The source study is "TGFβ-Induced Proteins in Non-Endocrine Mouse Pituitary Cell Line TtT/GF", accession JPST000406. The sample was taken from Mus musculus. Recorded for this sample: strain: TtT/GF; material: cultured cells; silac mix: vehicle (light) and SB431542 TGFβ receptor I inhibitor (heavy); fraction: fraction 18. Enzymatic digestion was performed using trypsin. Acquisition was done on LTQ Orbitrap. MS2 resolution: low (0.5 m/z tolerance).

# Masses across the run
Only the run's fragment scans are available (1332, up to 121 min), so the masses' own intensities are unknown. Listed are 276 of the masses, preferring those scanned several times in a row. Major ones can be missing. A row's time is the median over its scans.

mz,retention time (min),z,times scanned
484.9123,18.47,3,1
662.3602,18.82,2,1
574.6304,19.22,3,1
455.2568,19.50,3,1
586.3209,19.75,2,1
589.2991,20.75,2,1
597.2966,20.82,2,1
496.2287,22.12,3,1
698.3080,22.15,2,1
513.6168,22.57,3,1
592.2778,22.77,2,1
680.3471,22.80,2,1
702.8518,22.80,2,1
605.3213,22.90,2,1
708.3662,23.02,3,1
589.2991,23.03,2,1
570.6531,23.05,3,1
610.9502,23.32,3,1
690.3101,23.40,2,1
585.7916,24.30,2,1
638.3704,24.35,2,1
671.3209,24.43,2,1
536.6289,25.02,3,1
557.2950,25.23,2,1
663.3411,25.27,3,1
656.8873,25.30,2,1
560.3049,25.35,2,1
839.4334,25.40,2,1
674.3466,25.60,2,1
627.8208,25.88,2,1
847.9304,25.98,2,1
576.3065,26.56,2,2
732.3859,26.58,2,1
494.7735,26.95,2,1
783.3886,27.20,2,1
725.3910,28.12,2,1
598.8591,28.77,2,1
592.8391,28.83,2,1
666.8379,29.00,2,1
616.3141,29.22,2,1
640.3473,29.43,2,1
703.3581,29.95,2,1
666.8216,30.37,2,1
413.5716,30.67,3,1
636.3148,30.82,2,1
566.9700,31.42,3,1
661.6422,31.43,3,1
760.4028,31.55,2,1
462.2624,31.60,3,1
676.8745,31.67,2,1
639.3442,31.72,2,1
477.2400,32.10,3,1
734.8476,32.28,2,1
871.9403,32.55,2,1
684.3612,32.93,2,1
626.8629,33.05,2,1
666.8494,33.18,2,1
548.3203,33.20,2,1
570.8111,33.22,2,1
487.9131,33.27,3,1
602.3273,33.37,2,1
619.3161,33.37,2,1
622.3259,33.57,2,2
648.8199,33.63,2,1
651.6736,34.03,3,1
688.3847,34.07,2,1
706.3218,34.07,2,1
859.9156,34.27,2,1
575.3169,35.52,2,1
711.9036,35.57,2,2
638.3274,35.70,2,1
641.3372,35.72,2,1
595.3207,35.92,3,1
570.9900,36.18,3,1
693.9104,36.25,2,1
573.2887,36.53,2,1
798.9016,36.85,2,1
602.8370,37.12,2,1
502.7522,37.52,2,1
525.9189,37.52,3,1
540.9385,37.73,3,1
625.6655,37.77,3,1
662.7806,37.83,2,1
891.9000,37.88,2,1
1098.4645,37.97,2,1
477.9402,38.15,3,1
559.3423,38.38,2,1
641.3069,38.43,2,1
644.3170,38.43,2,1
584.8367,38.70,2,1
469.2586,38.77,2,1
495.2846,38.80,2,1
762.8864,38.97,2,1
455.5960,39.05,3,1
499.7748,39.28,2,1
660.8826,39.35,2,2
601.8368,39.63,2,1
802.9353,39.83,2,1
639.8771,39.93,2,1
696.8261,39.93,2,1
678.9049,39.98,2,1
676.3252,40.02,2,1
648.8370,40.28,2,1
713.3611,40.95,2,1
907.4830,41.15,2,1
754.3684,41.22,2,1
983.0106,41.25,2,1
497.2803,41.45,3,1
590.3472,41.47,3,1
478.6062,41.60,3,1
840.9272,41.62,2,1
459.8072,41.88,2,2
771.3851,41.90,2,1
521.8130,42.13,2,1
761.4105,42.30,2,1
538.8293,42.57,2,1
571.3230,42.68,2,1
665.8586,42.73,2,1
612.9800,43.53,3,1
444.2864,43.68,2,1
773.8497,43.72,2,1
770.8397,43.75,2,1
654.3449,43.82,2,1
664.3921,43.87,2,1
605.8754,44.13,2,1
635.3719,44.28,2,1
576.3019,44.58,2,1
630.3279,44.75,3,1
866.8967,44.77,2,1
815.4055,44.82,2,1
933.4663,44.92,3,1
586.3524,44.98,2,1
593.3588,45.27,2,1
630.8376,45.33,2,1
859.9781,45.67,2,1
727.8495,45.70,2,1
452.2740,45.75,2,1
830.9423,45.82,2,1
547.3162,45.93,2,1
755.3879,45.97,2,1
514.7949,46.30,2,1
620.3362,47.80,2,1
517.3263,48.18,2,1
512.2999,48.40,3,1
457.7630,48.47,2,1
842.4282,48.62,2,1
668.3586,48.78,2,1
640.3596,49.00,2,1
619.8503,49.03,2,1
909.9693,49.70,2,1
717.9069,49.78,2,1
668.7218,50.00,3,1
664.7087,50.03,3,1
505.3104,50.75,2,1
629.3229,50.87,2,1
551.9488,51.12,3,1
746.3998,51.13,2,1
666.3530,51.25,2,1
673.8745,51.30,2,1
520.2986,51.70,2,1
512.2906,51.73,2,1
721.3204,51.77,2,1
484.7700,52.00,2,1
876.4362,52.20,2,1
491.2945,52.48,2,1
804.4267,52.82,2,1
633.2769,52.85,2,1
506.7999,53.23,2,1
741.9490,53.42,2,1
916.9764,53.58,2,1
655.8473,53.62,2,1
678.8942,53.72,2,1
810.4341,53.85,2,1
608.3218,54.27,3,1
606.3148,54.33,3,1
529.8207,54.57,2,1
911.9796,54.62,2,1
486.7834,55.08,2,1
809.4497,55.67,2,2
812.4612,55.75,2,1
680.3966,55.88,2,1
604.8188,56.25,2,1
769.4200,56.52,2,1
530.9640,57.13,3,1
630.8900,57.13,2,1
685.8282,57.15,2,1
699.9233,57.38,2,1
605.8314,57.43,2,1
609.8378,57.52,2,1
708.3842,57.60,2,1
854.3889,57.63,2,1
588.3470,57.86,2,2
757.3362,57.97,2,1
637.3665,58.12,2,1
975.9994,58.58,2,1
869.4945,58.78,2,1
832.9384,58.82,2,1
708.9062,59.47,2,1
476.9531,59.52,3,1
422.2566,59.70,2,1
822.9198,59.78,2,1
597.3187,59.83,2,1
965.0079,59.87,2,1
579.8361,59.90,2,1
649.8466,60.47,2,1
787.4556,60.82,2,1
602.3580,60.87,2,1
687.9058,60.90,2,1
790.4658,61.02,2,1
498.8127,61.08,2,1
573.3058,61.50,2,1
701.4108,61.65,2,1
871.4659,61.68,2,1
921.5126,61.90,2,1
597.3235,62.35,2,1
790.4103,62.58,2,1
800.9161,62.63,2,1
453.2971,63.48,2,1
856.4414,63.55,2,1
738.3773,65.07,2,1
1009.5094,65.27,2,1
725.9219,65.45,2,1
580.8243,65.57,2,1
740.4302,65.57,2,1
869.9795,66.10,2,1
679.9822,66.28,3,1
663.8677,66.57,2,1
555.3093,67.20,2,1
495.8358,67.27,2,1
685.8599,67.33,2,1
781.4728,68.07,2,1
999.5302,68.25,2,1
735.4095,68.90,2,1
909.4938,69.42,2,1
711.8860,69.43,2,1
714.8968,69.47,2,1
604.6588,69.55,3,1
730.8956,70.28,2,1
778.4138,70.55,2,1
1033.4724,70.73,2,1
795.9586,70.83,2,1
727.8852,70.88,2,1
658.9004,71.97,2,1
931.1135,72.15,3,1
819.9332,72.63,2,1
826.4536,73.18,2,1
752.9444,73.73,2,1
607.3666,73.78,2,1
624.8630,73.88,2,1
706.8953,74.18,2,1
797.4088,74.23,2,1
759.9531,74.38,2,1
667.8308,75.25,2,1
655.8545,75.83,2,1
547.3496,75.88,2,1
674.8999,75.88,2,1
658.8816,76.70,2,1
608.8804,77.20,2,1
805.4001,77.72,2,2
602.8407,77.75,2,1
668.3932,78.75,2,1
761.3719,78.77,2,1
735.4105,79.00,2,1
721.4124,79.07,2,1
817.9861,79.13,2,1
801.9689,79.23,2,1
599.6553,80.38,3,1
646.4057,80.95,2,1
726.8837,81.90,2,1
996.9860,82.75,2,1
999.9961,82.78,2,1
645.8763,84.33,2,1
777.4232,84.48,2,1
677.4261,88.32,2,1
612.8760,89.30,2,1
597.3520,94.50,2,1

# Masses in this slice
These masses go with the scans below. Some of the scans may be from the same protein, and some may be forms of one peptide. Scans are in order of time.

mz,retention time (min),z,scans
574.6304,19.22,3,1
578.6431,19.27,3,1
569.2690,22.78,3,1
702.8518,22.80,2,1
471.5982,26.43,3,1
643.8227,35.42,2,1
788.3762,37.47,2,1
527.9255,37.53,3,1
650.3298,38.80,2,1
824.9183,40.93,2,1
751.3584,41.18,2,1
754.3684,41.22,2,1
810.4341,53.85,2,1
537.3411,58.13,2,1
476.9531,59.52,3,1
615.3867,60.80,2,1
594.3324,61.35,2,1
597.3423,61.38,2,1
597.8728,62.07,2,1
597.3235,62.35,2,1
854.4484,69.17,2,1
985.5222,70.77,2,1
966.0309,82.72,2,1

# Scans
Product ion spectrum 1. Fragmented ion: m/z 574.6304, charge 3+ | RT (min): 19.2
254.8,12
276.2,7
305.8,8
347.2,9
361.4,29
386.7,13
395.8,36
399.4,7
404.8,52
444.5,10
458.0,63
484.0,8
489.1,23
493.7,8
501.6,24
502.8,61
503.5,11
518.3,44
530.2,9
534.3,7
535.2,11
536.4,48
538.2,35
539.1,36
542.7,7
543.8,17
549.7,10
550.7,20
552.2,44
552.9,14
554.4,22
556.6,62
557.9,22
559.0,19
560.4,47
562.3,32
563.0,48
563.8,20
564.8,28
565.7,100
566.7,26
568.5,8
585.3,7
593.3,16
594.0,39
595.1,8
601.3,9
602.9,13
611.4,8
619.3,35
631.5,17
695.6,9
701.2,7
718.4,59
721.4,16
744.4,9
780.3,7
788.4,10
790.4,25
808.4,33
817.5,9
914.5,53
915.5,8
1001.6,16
Best candidate: RELHGQSPVVTPC[+57.0215]NK, probability 0.99
Protein: Cleavage and polyadenylation specificity factor subunit 6 (Cpsf6, Q6NVF9)
Peak annotations: 518.3 (y(4)) | 619.3 (y(5) +T) | 718.4 (y(6) +V) | 817.5 (y(7) +V) | 914.5 (y(8) +P) | 458.0 (y(8)(2+)) | 1001.6 (y(9) +S) | 501.6 (y(9)(2+)) | 565.7 (y(10)(2+) +Q) | 594.0 (y(11)(2+) +G) | 399.4 (b(3) +REL) | 536.4 (b(4) +H) | 593.3 (b(5) +G) | 721.4 (b(6) +Q) | 361.4 (b(6)(2+)) | 808.4 (b(7) +S) | 404.8 (b(7)(2+)) | 502.8 (b(9)(2+) +PV) | 552.2 (b(10)(2+) +V) | 602.9 (b(11)(2+) +T) | 788.4 (b(14)(2+) +PC[+57.0215]N) | 601.3 (y(5)-H2O) | 701.2 (y(6)-NH3) | 444.5 (b(8)-H2O(2+)) | 493.7 (b(9)-H2O(2+)) | 915.5 (y(8) 13C)

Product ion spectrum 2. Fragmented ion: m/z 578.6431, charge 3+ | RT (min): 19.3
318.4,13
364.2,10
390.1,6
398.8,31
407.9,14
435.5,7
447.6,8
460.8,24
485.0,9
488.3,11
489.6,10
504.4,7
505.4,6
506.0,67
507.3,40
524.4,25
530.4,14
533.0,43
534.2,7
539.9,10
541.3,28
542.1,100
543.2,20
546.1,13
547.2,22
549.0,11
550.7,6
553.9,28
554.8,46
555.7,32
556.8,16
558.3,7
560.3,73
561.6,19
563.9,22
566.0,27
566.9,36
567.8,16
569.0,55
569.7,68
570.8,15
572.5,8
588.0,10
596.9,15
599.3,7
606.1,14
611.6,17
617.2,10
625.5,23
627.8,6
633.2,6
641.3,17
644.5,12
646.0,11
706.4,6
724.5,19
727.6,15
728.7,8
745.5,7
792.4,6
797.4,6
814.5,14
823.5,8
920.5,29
Best candidate: R[+6.0201]ELHGQSPVVTPC[+57.0215]NK[+6.0201], probability 0.99
Protein: Cleavage and polyadenylation specificity factor subunit 6 (Cpsf6, Q6NVF9)
Peak annotations: 524.4 (y(4)) | 625.5 (y(5) +T) | 724.5 (y(6) +V) | 823.5 (y(7) +V) | 920.5 (y(8) +P) | 460.8 (y(8)(2+)) | 504.4 (y(9)(2+) +S) | 599.3 (b(5)) | 727.6 (b(6) +Q) | 814.5 (b(7) +S) | 407.9 (b(7)(2+)) | 506.0 (b(9)(2+) +PV) | 606.1 (b(11)(2+) +VT) | 706.4 (y(6)-H2O) | 596.9 (y(11)(2+) or b(11)-H2O(2+)) | 728.7 (b(6) 13C)

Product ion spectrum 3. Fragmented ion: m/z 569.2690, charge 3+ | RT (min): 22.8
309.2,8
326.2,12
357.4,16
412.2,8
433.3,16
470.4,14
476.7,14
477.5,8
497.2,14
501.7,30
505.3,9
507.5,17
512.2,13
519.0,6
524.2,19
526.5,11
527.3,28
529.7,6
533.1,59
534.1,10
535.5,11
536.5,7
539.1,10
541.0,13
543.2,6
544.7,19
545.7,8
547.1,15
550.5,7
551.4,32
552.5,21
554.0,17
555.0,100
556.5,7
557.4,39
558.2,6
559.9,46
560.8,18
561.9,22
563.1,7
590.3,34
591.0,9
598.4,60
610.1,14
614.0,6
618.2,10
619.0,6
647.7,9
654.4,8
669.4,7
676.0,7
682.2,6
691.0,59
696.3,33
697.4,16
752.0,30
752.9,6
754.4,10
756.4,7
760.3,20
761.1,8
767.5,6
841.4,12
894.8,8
Best candidate: YR[+6.0201]PPQGC[+57.0215]SGVADC[+57.0215]AR[+6.0201], probability 0.99
Protein: Pre-B-cell leukemia transcription factor-interacting protein 1 (Pbxip1, Q3TVI8)
Peak annotations: 412.2 (y(3) +C[+57.0215]AR[+6.0201]) | 527.3 (y(4) +D) | 598.4 (y(5) +A) | 754.4 (y(7) +GV) | 841.4 (y(8) +S) | 501.7 (y(9)(2+) +C[+57.0215]) | 529.7 (y(10)(2+) +G) | 691.0 (y(13)(2+) +PPQ) | 326.2 (b(2) +YR[+6.0201]) | 433.3 (b(7)(2+)) | 476.7 (b(8)(2+) +S) | 505.3 (b(9)(2+) +G) | 555.0 (b(10)(2+) +V) | 590.3 (b(11)(2+) +A) | 309.2 (b(2)-NH3)

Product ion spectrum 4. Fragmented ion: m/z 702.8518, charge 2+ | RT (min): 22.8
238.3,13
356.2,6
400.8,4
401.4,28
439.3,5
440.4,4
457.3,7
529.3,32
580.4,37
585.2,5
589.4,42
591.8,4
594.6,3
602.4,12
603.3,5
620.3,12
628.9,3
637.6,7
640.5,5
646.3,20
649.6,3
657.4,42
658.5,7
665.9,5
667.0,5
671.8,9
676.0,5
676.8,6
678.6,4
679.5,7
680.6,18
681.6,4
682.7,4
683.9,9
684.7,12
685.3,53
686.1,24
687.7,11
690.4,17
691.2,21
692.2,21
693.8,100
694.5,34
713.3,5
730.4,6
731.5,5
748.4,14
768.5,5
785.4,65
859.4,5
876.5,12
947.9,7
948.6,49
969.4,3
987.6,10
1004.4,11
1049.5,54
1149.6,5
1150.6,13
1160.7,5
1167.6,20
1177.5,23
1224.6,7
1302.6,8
Best candidate: INQTYQQQYGR[+6.0201], probability 0.99
Protein: Annexin A4 (Anxa4, P97429)
Peak annotations: 238.3 (y(2) +GR[+6.0201]) | 401.4 (y(3) +Y) | 529.3 (y(4) +Q) | 657.4 (y(5) +Q) | 785.4 (y(6) +Q) | 948.6 (y(7) +Y) | 1049.5 (y(8) +T) | 1177.5 (y(9) +Q) | 589.4 (y(9)(2+)) | 646.3 (y(10)(2+) +N) | 356.2 (b(3) +INQ) | 457.3 (b(4) +T) | 620.3 (b(5) +Y) | 748.4 (b(6) +Q) | 876.5 (b(7) +Q) | 1004.4 (b(8) +Q) | 1167.6 (b(9) +Y) | 1224.6 (b(10) +G) | 768.5 (y(6)-NH3) | 580.4 (y(9)-H2O(2+)) | 439.3 (b(4)-H2O) | 602.4 (b(5)-H2O) | 730.4 (b(6)-H2O) | 859.4 (b(7)-NH3) | 987.6 (b(8)-NH3) | 1149.6 (b(9)-H2O) | 1150.6 (b(9)-NH3) | 693.8 (precursor-H2O(2+)) | 658.5 (y(5) 13C)

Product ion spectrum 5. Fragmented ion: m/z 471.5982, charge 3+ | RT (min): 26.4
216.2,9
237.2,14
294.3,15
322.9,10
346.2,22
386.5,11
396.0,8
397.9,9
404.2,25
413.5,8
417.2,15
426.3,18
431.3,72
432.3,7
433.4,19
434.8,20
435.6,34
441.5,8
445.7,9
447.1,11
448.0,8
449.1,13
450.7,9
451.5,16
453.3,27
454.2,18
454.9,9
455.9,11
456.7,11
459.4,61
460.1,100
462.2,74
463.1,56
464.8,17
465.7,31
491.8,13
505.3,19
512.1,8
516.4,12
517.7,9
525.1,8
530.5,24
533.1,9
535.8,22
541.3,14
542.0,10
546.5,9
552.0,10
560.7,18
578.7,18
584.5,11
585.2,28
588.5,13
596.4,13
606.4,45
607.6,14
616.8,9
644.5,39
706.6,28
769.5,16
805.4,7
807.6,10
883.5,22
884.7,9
Best candidate: R[+6.0201]GEVGTYNVHLR[+6.0201], probability 0.99
Protein: Integrin beta-4 (Itgb4, A2A863)
Peak annotations: 294.3 (y(2) +LR[+6.0201]) | 431.3 (y(3) +H) | 530.5 (y(4) +V) | 644.5 (y(5) +N) | 807.6 (y(6) +Y) | 454.9 (y(7)(2+) +T) | 533.1 (y(9)(2+) +VG) | 505.3 (b(5)) | 606.4 (b(6) +T) | 769.5 (b(7) +Y) | 883.5 (b(8) +N) | 491.8 (b(9)(2+) +V) | 433.4 (b(8)-H2O(2+)) | 322.9 (y(5)(2+) or y(8)(3+)) | 616.8 (b(11)(2+) or y(11)-H2O(2+)) | 465.7 (precursor-H2O(3+)) | 432.3 (y(3) 13C) | 607.6 (b(6) 13C)

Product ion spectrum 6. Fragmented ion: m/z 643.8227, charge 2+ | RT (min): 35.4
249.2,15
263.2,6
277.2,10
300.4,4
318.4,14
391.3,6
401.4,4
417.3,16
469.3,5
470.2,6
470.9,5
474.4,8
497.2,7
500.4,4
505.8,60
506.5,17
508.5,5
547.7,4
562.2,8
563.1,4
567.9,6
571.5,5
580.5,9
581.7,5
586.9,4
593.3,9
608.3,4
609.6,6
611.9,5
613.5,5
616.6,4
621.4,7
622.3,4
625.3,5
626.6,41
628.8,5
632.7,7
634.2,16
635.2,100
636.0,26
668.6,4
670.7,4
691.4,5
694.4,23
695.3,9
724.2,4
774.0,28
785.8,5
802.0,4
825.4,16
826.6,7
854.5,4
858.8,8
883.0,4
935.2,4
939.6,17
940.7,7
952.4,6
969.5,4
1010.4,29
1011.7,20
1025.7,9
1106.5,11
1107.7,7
Best candidate: YLANMNYVHR[+6.0201], probability 0.99
Protein: Ephrin type-A receptor 2 (Epha2, Q03145)
Peak annotations: 318.4 (y(2) +HR[+6.0201]) | 417.3 (y(3) +V) | 580.5 (y(4) +Y) | 694.4 (y(5) +N) | 825.4 (y(6) +M) | 939.6 (y(7) +N) | 1010.4 (y(8) +A) | 505.8 (y(8)(2+)) | 277.2 (b(2) +YL) | 593.3 (b(5) +ANM) | 969.5 (b(8) +NYV) | 1106.5 (b(9) +H) | 952.4 (b(8)-NH3) | 249.2 (a(2)) | 635.2 (precursor-H2O(2+)) | 695.3 (y(5) 13C) | 940.7 (y(7) 13C) | 1107.7 (b(9) 13C)

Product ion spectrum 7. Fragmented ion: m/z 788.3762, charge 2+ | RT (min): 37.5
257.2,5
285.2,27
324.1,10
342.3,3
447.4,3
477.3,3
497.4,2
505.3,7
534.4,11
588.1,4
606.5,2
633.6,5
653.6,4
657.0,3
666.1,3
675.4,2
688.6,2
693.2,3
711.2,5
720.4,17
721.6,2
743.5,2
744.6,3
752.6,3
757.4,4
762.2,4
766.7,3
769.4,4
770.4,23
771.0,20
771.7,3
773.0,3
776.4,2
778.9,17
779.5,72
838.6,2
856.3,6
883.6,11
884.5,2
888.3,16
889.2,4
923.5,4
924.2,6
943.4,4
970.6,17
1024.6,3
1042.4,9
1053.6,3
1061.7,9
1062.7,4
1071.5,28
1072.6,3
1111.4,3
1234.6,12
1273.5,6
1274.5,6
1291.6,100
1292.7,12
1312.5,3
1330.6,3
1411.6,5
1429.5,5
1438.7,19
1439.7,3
Best candidate: HFGYTSYSVSNSVK, probability 0.99
Protein: Cathepsin B (Ctsb, P10605)
Peak annotations: 534.4 (y(5)) | 720.4 (y(7) +SV) | 883.6 (y(8) +Y) | 970.6 (y(9) +S) | 1071.5 (y(10) +T) | 1234.6 (y(11) +Y) | 1291.6 (y(12) +G) | 1438.7 (y(13) +F) | 285.2 (b(2) +HF) | 342.3 (b(3) +G) | 505.3 (b(4) +Y) | 693.2 (b(6) +TS) | 856.3 (b(7) +Y) | 943.4 (b(8) +S) | 1042.4 (b(9) +V) | 1330.6 (b(12) +SNS) | 1429.5 (b(13) +V) | 324.1 (b(3)-H2O) | 675.4 (b(6)-H2O) | 1024.6 (b(9)-H2O) | 1312.5 (b(12)-H2O) | 1411.6 (b(13)-H2O) | 257.2 (a(2)) | 477.3 (a(4)) | 779.5 (precursor-H2O(2+)) | 884.5 (y(8) 13C) | 1072.6 (y(10) 13C) | 1292.7 (y(12) 13C) | 1439.7 (y(13) 13C)

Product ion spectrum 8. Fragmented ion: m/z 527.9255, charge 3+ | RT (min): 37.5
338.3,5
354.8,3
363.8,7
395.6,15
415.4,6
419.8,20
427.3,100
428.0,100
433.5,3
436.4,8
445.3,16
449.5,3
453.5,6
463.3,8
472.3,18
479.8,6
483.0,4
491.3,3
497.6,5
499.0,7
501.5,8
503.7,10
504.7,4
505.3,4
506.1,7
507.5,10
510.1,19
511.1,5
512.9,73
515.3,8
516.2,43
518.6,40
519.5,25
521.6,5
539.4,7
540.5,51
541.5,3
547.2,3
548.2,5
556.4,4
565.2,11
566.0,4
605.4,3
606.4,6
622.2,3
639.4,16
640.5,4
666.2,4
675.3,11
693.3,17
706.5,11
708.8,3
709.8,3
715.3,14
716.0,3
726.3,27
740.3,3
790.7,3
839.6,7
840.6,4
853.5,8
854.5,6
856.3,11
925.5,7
Compared with scan 7, the neutral mass is about 6.02 Da heavier. The peaks in common include that scan's b(4), b(6) and b(7). Shifted by that mass: scan 7's y(5) to 540.5, y(7) to 726.3.
Best candidate: HFGYTSYSVSNSVK[+6.0201], probability 0.99
Protein: Cathepsin B (Ctsb, P10605)
Peak annotations: 540.5 (y(5)) | 639.4 (y(6) +V) | 726.3 (y(7) +S) | 363.8 (y(7)(2+)) | 445.3 (y(8)(2+) +Y) | 539.4 (y(10)(2+) +TS) | 505.3 (b(4)) | 606.4 (b(5) +T) | 693.3 (b(6) +S) | 856.3 (b(7) +Y) | 472.3 (b(8)(2+) +S) | 565.2 (b(10)(2+) +VS) | 715.3 (b(13)(2+) +NSV) | 675.3 (b(6)-H2O) | 419.8 (b(7)-H2O(2+)) | 463.3 (b(8)-H2O(2+)) | 512.9 (b(9)-H2O(2+)) | 706.5 (b(13)-H2O(2+)) | 541.5 (y(5) 13C) | 640.5 (y(6) 13C)

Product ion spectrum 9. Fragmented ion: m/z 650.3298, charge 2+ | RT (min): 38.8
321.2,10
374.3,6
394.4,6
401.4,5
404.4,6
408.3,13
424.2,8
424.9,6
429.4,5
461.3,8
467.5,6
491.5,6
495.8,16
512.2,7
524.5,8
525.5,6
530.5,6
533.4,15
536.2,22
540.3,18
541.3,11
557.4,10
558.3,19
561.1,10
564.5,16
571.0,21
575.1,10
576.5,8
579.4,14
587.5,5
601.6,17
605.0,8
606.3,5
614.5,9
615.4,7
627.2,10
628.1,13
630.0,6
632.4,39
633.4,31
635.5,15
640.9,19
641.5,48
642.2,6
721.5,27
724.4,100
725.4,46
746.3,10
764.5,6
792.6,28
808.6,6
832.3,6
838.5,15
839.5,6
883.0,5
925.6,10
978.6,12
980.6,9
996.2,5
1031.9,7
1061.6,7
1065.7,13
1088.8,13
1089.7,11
Best candidate: YASWAANQINR[+6.0201], probability 0.99
Protein: ER membrane protein complex subunit 2 (Emc2, Q9CRD2)
Peak annotations: 408.3 (y(3) +INR[+6.0201]) | 721.5 (y(6) +ANQ) | 792.6 (y(7) +A) | 978.6 (y(8) +W) | 1065.7 (y(9) +S) | 533.4 (y(9)(2+)) | 579.4 (b(5)) | 764.5 (b(7) +AN) | 746.3 (b(7)-H2O) | 632.4 (b(6)-H2O or y(5)-H2O) | 641.5 (precursor-H2O(2+))

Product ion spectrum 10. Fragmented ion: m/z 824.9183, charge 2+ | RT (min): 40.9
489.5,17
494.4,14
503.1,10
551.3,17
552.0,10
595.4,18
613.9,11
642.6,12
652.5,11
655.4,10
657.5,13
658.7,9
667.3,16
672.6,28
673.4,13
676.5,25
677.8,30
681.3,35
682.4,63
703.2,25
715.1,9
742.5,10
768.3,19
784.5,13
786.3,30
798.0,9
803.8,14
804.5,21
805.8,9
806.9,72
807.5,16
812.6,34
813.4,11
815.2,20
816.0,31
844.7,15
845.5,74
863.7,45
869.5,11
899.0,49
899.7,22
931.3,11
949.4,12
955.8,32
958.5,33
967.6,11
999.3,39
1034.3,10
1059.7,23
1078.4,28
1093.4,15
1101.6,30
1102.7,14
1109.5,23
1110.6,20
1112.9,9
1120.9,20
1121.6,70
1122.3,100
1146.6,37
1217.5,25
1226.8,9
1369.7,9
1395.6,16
Best candidate: MATQASTLYSNNITK[+6.0201], probability 0.99
Protein: NAD(P) transhydrogenase, mitochondrial (Nnt, Q61941)
Peak annotations: 595.4 (y(5)) | 682.4 (y(6) +S) | 845.5 (y(7) +Y) | 958.5 (y(8) +L) | 1059.7 (y(9) +T) | 1146.6 (y(10) +S) | 1217.5 (y(11) +A) | 503.1 (b(5)) | 804.5 (b(8) +STL) | 967.6 (b(9) +Y) | 1395.6 (b(13)) | 786.3 (b(8)-H2O) | 949.4 (b(9)-H2O) | 816.0 (precursor-H2O(2+))

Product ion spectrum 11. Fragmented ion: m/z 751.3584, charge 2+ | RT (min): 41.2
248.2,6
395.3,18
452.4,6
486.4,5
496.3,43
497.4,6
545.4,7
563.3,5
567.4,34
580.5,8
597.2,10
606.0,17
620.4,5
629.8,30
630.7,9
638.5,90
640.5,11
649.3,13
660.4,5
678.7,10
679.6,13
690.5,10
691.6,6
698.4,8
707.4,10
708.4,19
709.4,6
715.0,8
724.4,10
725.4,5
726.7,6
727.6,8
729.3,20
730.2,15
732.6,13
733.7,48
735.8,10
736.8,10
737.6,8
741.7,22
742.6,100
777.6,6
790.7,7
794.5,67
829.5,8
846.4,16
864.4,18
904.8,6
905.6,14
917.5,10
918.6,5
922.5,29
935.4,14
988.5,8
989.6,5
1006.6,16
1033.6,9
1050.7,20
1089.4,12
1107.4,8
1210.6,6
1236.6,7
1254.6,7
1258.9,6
Best candidate: FGSC[+57.0215]QQGVAATFTK, probability 0.99
Protein: Integrin alpha-6 (Itga6, Q61739)
Peak annotations: 248.2 (y(2) +TK) | 395.3 (y(3) +F) | 496.3 (y(4) +T) | 567.4 (y(5) +A) | 638.5 (y(6) +A) | 794.5 (y(8) +GV) | 922.5 (y(9) +Q) | 1050.7 (y(10) +Q) | 1210.6 (y(11) +C[+57.0215]) | 606.0 (y(11)(2+)) | 649.3 (y(12)(2+) +S) | 452.4 (b(4)) | 580.5 (b(5) +Q) | 708.4 (b(6) +Q) | 864.4 (b(8) +GV) | 935.4 (b(9) +A) | 1006.6 (b(10) +A) | 1107.4 (b(11) +T) | 1254.6 (b(12) +F) | 620.4 (y(6)-H2O) | 777.6 (y(8)-NH3) | 905.6 (y(9)-NH3) | 1033.6 (y(10)-NH3) | 640.5 (y(12)-H2O(2+)) | 563.3 (b(5)-NH3) | 690.5 (b(6)-H2O) | 846.4 (b(8)-H2O) | 917.5 (b(9)-H2O) | 988.5 (b(10)-H2O) | 1089.4 (b(11)-H2O) | 1236.6 (b(12)-H2O) | 742.6 (precursor-H2O(2+)) | 497.4 (y(4) 13C) | 691.6 (b(6)-H2O 13C) | 709.4 (b(6) 13C)

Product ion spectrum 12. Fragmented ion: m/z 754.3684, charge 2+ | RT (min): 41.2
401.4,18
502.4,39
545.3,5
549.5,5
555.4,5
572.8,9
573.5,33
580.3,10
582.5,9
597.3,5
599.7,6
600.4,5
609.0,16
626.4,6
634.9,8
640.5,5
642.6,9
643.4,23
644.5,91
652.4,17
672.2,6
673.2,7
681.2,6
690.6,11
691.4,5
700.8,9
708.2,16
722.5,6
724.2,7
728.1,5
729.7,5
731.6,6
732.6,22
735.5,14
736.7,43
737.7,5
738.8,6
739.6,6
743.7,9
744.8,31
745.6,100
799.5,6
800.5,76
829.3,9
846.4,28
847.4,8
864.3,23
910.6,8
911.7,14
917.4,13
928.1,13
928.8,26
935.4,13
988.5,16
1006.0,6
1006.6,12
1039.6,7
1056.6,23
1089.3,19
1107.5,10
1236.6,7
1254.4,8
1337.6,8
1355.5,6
Against scan 11, the neutral mass is about 6.02 Da heavier. The peaks in common include that scan's b(5), b(6), b(8), b(9), b(10), b(11) and b(12). Moved by the same mass: that scan's y(3) to 401.4, y(4) to 502.4, y(5) to 573.5, y(6) to 644.5, y(8) to 800.5.
Best candidate: FGSC[+57.0215]QQGVAATFTK[+6.0201], probability 0.99
Protein: Integrin alpha-6 (Itga6, Q61739)
Peak annotations: 401.4 (y(3) +FTK[+6.0201]) | 502.4 (y(4) +T) | 573.5 (y(5) +A) | 644.5 (y(6) +A) | 743.7 (y(7) +V) | 800.5 (y(8) +G) | 928.8 (y(9) +Q) | 1056.6 (y(10) +Q) | 609.0 (y(11)(2+) +C[+57.0215]) | 652.4 (y(12)(2+) +S) | 580.3 (b(5)) | 708.2 (b(6) +Q) | 864.3 (b(8) +GV) | 935.4 (b(9) +A) | 1006.6 (b(10) +A) | 1107.5 (b(11) +T) | 1254.4 (b(12) +F) | 1355.5 (b(13) +T) | 555.4 (y(5)-H2O) | 626.4 (y(6)-H2O) | 910.6 (y(9)-H2O) | 1039.6 (y(10)-NH3) | 846.4 (b(8)-H2O) | 917.4 (b(9)-H2O) | 988.5 (b(10)-H2O) | 1236.6 (b(12)-H2O) | 1337.6 (b(13)-H2O) | 745.6 (precursor-H2O(2+))

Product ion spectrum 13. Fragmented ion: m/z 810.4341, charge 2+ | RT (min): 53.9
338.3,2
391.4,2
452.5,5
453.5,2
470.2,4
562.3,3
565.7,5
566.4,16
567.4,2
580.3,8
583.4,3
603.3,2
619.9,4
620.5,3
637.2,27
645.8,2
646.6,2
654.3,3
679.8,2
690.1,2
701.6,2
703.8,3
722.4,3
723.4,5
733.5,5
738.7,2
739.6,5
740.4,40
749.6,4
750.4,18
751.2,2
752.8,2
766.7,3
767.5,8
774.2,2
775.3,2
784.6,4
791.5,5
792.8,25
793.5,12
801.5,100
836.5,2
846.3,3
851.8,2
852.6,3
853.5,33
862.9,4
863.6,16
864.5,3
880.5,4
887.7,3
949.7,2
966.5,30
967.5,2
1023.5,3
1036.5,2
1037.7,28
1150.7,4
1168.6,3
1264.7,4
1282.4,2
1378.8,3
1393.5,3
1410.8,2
Best candidate: QLNNLALLC[+57.0215]QNQGK[+6.0201], probability 0.99
Protein: Kinesin light chain 1 (Klc1, O88447) (or a close relative)
Peak annotations: 580.3 (y(5)) | 740.4 (y(6) +C[+57.0215]) | 853.5 (y(7) +L) | 966.5 (y(8) +L) | 1037.7 (y(9) +A) | 1378.8 (y(12) +NNL) | 690.1 (y(12)(2+)) | 470.2 (b(4)) | 583.4 (b(5) +L) | 654.3 (b(6) +A) | 767.5 (b(7) +L) | 880.5 (b(8) +L) | 1168.6 (b(10) +C[+57.0215]Q) | 1410.8 (b(12) +NQ) | 562.3 (y(5)-H2O) | 722.4 (y(6)-H2O) | 723.4 (y(6)-NH3) | 836.5 (y(7)-NH3) | 566.4 (b(5)-NH3) | 750.4 (b(7)-NH3) | 863.6 (b(8)-NH3) | 1023.5 (b(9)-NH3) | 739.6 (a(7)) | 852.6 (a(8)) | 801.5 (precursor-H2O(2+)) | 567.4 (b(5)-NH3 13C) | 864.5 (b(8)-NH3 13C) | 967.5 (y(8) 13C)

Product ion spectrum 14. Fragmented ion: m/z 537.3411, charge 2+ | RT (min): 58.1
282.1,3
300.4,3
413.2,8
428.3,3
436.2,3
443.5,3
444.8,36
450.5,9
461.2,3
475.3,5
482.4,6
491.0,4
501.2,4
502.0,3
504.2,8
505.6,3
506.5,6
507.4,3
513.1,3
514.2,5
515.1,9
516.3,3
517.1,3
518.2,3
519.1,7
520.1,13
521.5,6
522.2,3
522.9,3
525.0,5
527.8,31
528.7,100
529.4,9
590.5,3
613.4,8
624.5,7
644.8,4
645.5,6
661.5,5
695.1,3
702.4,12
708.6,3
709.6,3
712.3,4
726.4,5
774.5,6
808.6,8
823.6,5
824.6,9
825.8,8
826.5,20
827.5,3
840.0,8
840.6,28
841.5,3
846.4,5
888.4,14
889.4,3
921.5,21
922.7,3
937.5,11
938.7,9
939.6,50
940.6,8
Best candidate: K[+6.0201]VNLAELFK[+6.0201], probability 0.99
Protein: Peroxiredoxin-5, mitochondrial (Prdx5, P99029)
Peak annotations: 300.4 (y(2) +FK[+6.0201]) | 413.2 (y(3) +L) | 613.4 (y(5) +AE) | 726.4 (y(6) +L) | 840.6 (y(7) +N) | 939.6 (y(8) +V) | 661.5 (b(6)) | 774.5 (b(7) +L) | 921.5 (b(8) +F) | 443.5 (b(4)-H2O) | 528.7 (precursor-H2O(2+)) | 841.5 (y(7) 13C) | 940.6 (y(8) 13C)

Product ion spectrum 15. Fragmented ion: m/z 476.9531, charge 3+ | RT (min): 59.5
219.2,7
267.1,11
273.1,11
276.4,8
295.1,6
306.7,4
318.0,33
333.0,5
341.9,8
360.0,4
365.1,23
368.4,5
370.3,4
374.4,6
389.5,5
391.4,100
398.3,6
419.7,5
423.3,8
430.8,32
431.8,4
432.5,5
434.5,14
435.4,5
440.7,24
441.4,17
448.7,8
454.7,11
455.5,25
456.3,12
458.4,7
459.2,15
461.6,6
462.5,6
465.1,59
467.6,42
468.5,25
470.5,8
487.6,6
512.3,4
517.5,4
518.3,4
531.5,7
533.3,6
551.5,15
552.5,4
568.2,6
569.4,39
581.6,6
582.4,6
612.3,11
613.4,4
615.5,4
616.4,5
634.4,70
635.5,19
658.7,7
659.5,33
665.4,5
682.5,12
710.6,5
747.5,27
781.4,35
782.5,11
Best candidate: K[+6.0201]GDILTLLNSTNK[+6.0201], probability 0.99
Protein: Spectrin alpha chain, non-erythrocytic 1 (Sptan1, P16546)
Peak annotations: 267.1 (y(2) +NK[+6.0201]) | 368.4 (y(3) +T) | 455.5 (y(4) +S) | 569.4 (y(5) +N) | 682.5 (y(6) +L) | 341.9 (y(6)(2+)) | 398.3 (y(7)(2+) +L) | 448.7 (y(8)(2+) +T) | 533.3 (b(5)) | 634.4 (b(6) +T) | 318.0 (b(6)(2+)) | 747.5 (b(7) +L) | 374.4 (b(7)(2+)) | 430.8 (b(8)(2+) +L) | 531.5 (b(10)(2+) +NS) | 635.5 (b(6) 13C)

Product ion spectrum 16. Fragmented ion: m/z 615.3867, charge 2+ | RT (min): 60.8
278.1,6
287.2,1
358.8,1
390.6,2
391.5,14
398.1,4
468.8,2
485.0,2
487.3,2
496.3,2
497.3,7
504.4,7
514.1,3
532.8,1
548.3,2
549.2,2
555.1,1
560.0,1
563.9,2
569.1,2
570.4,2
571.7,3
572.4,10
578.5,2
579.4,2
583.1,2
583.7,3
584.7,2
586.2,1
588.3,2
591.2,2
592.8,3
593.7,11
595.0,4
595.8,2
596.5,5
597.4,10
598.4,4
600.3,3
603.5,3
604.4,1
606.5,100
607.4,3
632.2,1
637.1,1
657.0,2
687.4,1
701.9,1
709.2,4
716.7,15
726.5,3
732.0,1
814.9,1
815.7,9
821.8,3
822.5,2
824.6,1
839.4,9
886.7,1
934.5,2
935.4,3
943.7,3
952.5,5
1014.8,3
Best candidate: QSAGAVVIILPR[+6.0201], probability 0.99
Protein: BOS complex subunit NCLN (Ncln, Q8VCM8)
Peak annotations: 278.1 (y(2) +PR[+6.0201]) | 391.5 (y(3) +L) | 504.4 (y(4) +I) | 716.7 (y(6) +VI) | 815.7 (y(7) +V) | 943.7 (y(9) +GA) | 1014.8 (y(10) +A) | 726.5 (b(8)) | 839.4 (b(9) +I) | 952.5 (b(10) +L) | 398.1 (b(5)-NH3) | 497.3 (b(6)-NH3) | 596.5 (b(7)-NH3) | 822.5 (b(9)-NH3) | 934.5 (b(10)-H2O) | 606.5 (precursor-H2O(2+))

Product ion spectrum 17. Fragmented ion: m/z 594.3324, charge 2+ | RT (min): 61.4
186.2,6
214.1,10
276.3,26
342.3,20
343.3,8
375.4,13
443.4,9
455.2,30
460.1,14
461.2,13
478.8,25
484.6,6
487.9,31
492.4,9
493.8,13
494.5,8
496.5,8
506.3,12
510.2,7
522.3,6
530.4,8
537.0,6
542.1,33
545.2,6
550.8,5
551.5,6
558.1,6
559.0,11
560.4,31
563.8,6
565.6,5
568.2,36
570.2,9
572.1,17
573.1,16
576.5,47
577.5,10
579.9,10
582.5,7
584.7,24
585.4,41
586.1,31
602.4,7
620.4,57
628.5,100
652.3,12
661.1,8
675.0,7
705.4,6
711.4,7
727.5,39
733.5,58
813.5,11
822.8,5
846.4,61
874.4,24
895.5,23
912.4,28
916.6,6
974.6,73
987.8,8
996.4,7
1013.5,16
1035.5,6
Best candidate: NVQILNMVTR, probability 0.99
Protein: Mitochondrial import inner membrane translocase subunit Tim23 (Timm23, Q9WTQ8)
Peak annotations: 276.3 (y(2) +TR) | 375.4 (y(3) +V) | 506.3 (y(4) +M) | 620.4 (y(5) +N) | 733.5 (y(6) +L) | 846.4 (y(7) +I) | 974.6 (y(8) +Q) | 487.9 (y(8)(2+)) | 214.1 (b(2) +NV) | 342.3 (b(3) +Q) | 455.2 (b(4) +I) | 568.2 (b(5) +L) | 813.5 (b(7) +NM) | 912.4 (b(8) +V) | 1013.5 (b(9) +T) | 602.4 (y(5)-H2O) | 551.5 (b(5)-NH3) | 895.5 (b(8)-NH3) | 996.4 (b(9)-NH3) | 186.2 (a(2)) | 585.4 (precursor-H2O(2+))

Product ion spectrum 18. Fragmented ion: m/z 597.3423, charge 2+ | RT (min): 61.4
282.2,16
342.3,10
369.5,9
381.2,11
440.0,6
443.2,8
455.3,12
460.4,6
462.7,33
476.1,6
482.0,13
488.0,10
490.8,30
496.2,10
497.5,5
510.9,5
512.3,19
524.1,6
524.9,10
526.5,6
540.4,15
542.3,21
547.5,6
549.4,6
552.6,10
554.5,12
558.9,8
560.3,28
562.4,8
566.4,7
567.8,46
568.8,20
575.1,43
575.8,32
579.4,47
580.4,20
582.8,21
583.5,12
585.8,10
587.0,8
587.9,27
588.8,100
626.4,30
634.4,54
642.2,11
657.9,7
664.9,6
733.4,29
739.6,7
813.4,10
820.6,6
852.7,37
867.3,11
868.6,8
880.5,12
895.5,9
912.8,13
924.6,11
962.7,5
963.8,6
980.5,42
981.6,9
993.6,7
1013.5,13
Against scan 17, this peptide measures about 6.02 Da heavier. The peaks in common include that scan's b(3), b(4), b(7) and b(9). Shifted by that mass: scan 17's y(2) to 282.2, y(3) to 381.2, y(4) to 512.3, y(5) to 626.4, y(6) to 739.6.
Best candidate: NVQILNMVTR[+6.0201], probability 0.99
Protein: Mitochondrial import inner membrane translocase subunit Tim23 (Timm23, Q9WTQ8)
Peak annotations: 282.2 (y(2) +TR[+6.0201]) | 381.2 (y(3) +V) | 512.3 (y(4) +M) | 626.4 (y(5) +N) | 739.6 (y(6) +L) | 852.7 (y(7) +I) | 980.5 (y(8) +Q) | 490.8 (y(8)(2+)) | 342.3 (b(3) +NVQ) | 455.3 (b(4) +I) | 813.4 (b(7) +LNM) | 1013.5 (b(9) +VT) | 895.5 (b(8)-NH3) | 540.4 (y(9)(2+) or a(5)) | 981.6 (y(8) 13C)

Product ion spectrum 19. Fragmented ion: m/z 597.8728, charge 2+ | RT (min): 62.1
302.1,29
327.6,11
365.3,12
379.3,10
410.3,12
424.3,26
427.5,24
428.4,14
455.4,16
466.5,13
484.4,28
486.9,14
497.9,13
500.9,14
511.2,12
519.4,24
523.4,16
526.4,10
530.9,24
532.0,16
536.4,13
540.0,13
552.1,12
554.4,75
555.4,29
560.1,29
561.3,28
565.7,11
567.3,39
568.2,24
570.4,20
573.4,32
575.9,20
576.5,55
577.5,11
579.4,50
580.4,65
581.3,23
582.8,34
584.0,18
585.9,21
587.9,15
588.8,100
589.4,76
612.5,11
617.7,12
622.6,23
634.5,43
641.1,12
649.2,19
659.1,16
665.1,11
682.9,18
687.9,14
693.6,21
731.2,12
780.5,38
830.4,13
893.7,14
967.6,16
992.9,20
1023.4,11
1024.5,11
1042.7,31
Best candidate: TTVISAVGTIVK[+6.0201], probability 0.99
Protein: SAP30-binding protein (Sap30bp, Q02614)
Peak annotations: 365.3 (y(3) +IVK[+6.0201]) | 466.5 (y(4) +T) | 523.4 (y(5) +G) | 622.6 (y(6) +V) | 693.6 (y(7) +A) | 780.5 (y(8) +S) | 893.7 (y(9) +I) | 992.9 (y(10) +V) | 302.1 (b(3) +TTV) | 573.4 (b(6) +ISA) | 830.4 (b(9) +VGT) | 1042.7 (b(11) +IV) | 484.4 (b(5)-H2O) | 588.8 (precursor-H2O(2+))

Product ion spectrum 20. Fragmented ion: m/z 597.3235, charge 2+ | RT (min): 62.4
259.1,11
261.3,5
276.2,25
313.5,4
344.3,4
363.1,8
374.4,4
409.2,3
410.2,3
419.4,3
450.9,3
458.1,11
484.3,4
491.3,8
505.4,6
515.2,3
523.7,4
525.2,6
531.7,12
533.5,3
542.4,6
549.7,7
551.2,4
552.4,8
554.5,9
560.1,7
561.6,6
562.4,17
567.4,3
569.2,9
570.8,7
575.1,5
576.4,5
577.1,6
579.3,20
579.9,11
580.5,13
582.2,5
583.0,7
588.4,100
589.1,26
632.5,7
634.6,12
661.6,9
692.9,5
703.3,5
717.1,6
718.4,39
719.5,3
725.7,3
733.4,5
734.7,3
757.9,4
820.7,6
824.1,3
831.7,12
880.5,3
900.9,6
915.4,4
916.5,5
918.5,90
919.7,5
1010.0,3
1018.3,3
Best candidate: STSSLRRQMK, probability 0.45; else something unlisted, probability 0.55
Protein: Epsin-1 (Epn1, Q80VP1), if the peptide is right
Peak annotations: 562.4 (y(4)) | 718.4 (y(5) +R) | 831.7 (y(6) +L) | 918.5 (y(7) +S) | 276.2 (b(3) +STS) | 363.1 (b(4) +S) | 916.5 (b(8)) | 259.1 (b(3)-NH3) | 588.4 (precursor-H2O(2+)) | 589.1 (precursor-NH3(2+)) | 719.5 (y(5) 13C) | 919.7 (y(7) 13C)

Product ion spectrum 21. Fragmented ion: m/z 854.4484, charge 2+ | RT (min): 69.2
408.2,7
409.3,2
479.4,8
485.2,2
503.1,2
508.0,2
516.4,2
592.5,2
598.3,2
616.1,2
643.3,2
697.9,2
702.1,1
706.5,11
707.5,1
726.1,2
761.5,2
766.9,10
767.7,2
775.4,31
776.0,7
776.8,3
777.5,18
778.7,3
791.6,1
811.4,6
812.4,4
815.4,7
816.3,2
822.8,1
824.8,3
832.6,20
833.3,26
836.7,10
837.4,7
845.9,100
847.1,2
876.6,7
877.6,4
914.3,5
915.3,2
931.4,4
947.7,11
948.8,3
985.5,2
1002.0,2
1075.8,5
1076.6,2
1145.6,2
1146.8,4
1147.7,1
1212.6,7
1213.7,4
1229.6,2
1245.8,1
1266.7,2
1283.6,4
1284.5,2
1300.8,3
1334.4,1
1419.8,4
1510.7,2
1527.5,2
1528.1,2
Best candidate: QC[+57.0215]SSGLQAVANIAGGIR[+6.0201], probability 0.99
Protein: 3-ketoacyl-CoA thiolase A, peroxisomal (Acaa1a, Q921H8) (or a close relative)
Peak annotations: 408.2 (y(4)) | 479.4 (y(5) +A) | 706.5 (y(7) +NI) | 777.5 (y(8) +A) | 876.6 (y(9) +V) | 947.7 (y(10) +A) | 1075.8 (y(11) +Q) | 1419.8 (y(15)) | 761.5 (b(7)) | 832.6 (b(8) +A) | 931.4 (b(9) +V) | 1229.6 (b(12) +ANI) | 1300.8 (b(13) +A) | 616.1 (b(6)-NH3) | 815.4 (b(8)-NH3) | 985.5 (b(10)-NH3) | 1212.6 (b(12)-NH3) | 1283.6 (b(13)-NH3) | 1510.7 (b(16)-NH3) | 845.9 (precursor-H2O(2+)) | 409.3 (y(4) 13C) | 707.5 (y(7) 13C) | 778.7 (y(8) 13C) | 816.3 (b(8)-NH3 13C) | 877.6 (y(9) 13C) | 948.8 (y(10) 13C) | 1076.6 (y(11) 13C) | 1213.7 (b(12)-NH3 13C) | 1284.5 (b(13)-NH3 13C)

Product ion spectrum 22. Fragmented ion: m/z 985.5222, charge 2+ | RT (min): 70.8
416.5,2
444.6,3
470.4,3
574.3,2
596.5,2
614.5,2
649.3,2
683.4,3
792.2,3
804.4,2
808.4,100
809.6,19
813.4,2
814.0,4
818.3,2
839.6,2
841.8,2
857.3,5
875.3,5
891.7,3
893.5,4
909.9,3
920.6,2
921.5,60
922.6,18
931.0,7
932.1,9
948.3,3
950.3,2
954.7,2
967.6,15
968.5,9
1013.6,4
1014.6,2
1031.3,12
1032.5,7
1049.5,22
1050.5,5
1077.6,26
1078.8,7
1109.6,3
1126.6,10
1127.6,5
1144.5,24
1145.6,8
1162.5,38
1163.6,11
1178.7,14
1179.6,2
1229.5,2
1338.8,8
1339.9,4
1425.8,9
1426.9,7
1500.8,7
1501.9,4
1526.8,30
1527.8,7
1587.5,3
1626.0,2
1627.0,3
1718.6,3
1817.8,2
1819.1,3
Best candidate: TSGVVTSC[+57.0215]TGVLPQLSMVK[+6.0201], probability 0.99
Protein: DNA replication licensing factor MCM2 (Mcm2, P97310)
Peak annotations: 470.4 (y(4)) | 808.4 (y(7) +PQL) | 921.5 (y(8) +L) | 1077.6 (y(10) +GV) | 1178.7 (y(11) +T) | 1338.8 (y(12) +C[+57.0215]) | 1425.8 (y(13) +S) | 1526.8 (y(14) +T) | 1626.0 (y(15) +V) | 813.4 (y(15)(2+)) | 891.7 (y(17)(2+) +GV) | 792.2 (b(8)) | 893.5 (b(9) +T) | 1049.5 (b(11) +GV) | 1162.5 (b(12) +L) | 1500.8 (b(15) +PQL) | 1817.8 (b(18) +SMV) | 875.3 (b(9)-H2O) | 1144.5 (b(12)-H2O) | 809.6 (y(7) 13C) | 922.6 (y(8) 13C) | 1050.5 (b(11) 13C) | 1078.8 (y(10) 13C) | 1145.6 (b(12)-H2O 13C) | 1163.6 (b(12) 13C) | 1179.6 (y(11) 13C) | 1339.9 (y(12) 13C) | 1426.9 (y(13) 13C) | 1501.9 (b(15) 13C) | 1527.8 (y(14) 13C) | 1627.0 (y(15) 13C)

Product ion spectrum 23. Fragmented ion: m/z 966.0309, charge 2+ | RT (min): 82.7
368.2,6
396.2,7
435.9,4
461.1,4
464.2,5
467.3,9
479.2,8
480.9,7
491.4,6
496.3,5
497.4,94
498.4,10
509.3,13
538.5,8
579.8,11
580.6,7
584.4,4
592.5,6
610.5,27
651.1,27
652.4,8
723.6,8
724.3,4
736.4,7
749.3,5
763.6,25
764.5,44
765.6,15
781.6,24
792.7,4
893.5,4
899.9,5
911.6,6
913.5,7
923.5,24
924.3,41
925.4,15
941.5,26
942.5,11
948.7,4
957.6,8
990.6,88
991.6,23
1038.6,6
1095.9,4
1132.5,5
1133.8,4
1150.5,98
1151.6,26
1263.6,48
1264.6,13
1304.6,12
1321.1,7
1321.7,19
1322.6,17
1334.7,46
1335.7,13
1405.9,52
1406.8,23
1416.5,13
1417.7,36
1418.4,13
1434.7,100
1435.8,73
Best candidate: LGNAGIAALC[+57.0215]PGLLLPSC[+57.0215]K[+6.0201], probability 0.99
Protein: Ribonuclease inhibitor (Rnh1, Q91VI7)
Peak annotations: 497.4 (y(4)) | 610.5 (y(5) +L) | 723.6 (y(6) +L) | 893.5 (y(8) +GL) | 990.6 (y(9) +P) | 1150.5 (y(10) +C[+57.0215]) | 1263.6 (y(11) +L) | 1334.7 (y(12) +A) | 1405.9 (y(13) +A) | 781.6 (b(9)) | 941.5 (b(10) +C[+57.0215]) | 1038.6 (b(11) +P) | 1321.7 (b(14) +GLL) | 1434.7 (b(15) +L) | 479.2 (y(4)-H2O) | 1132.5 (y(10)-H2O) | 396.2 (b(5)-NH3) | 509.3 (b(6)-NH3) | 763.6 (b(9)-H2O) | 764.5 (b(9)-NH3) | 923.5 (b(10)-H2O) | 1304.6 (b(14)-NH3) | 913.5 (a(10)) | 765.6 (b(9)-NH3 13C) | 942.5 (b(10) 13C) | 991.6 (y(9) 13C) | 1151.6 (y(10) 13C) | 1264.6 (y(11) 13C) | 1322.6 (b(14) 13C) | 1335.7 (y(12) 13C) | 1406.8 (y(13) 13C) | 1435.8 (b(15) 13C)

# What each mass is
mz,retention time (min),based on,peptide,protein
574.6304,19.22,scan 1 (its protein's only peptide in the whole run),RELHGQSPVVTPC[+57.0215]NK,Cpsf6 (rests on one peptide)
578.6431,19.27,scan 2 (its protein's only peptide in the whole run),R[+6.0201]ELHGQSPVVTPC[+57.0215]NK[+6.0201],Cpsf6 (rests on one peptide)
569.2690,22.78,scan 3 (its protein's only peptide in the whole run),YR[+6.0201]PPQGC[+57.0215]SGVADC[+57.0215]AR[+6.0201],Pbxip1 (rests on one peptide)
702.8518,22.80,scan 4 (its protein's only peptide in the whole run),INQTYQQQYGR[+6.0201],Anxa4 (rests on one peptide)
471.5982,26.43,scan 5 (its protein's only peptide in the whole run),R[+6.0201]GEVGTYNVHLR[+6.0201],Itgb4 (rests on one peptide)
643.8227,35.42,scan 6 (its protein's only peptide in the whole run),YLANMNYVHR[+6.0201],Epha2 (rests on one peptide)
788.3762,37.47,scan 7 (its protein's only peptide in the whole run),HFGYTSYSVSNSVK,Ctsb (rests on one peptide)
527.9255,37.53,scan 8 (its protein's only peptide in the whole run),HFGYTSYSVSNSVK[+6.0201],Ctsb (rests on one peptide)
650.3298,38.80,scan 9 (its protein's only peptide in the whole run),YASWAANQINR[+6.0201],Emc2 (rests on one peptide)
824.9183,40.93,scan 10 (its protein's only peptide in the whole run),MATQASTLYSNNITK[+6.0201],Nnt (rests on one peptide)
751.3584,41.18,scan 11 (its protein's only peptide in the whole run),FGSC[+57.0215]QQGVAATFTK,Itga6 (rests on one peptide)
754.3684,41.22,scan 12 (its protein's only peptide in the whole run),FGSC[+57.0215]QQGVAATFTK[+6.0201],Itga6 (rests on one peptide)
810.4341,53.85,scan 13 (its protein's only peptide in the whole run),QLNNLALLC[+57.0215]QNQGK[+6.0201],Klc1 (or a close relative) (rests on one peptide)
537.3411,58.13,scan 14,K[+6.0201]VNLAELFK[+6.0201],Prdx5
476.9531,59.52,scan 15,K[+6.0201]GDILTLLNSTNK[+6.0201],Sptan1
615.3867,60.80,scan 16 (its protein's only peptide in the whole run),QSAGAVVIILPR[+6.0201],Ncln (rests on one peptide)
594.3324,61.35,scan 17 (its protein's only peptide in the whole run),NVQILNMVTR,Timm23 (rests on one peptide)
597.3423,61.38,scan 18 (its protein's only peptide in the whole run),NVQILNMVTR[+6.0201],Timm23 (rests on one peptide)
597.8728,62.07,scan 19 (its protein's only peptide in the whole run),TTVISAVGTIVK[+6.0201],Sap30bp (rests on one peptide)
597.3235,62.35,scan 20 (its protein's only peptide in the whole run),STSSLRRQMK (only a guess),"Epn1, if the peptide is right (rests on one peptide)"
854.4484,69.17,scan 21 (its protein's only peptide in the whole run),QC[+57.0215]SSGLQAVANIAGGIR[+6.0201],Acaa1a (or a close relative) (rests on one peptide)
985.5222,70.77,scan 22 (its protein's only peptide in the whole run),TSGVVTSC[+57.0215]TGVLPQLSMVK[+6.0201],Mcm2 (rests on one peptide)
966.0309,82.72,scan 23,LGNAGIAALC[+57.0215]PGLLLPSC[+57.0215]K[+6.0201],Rnh1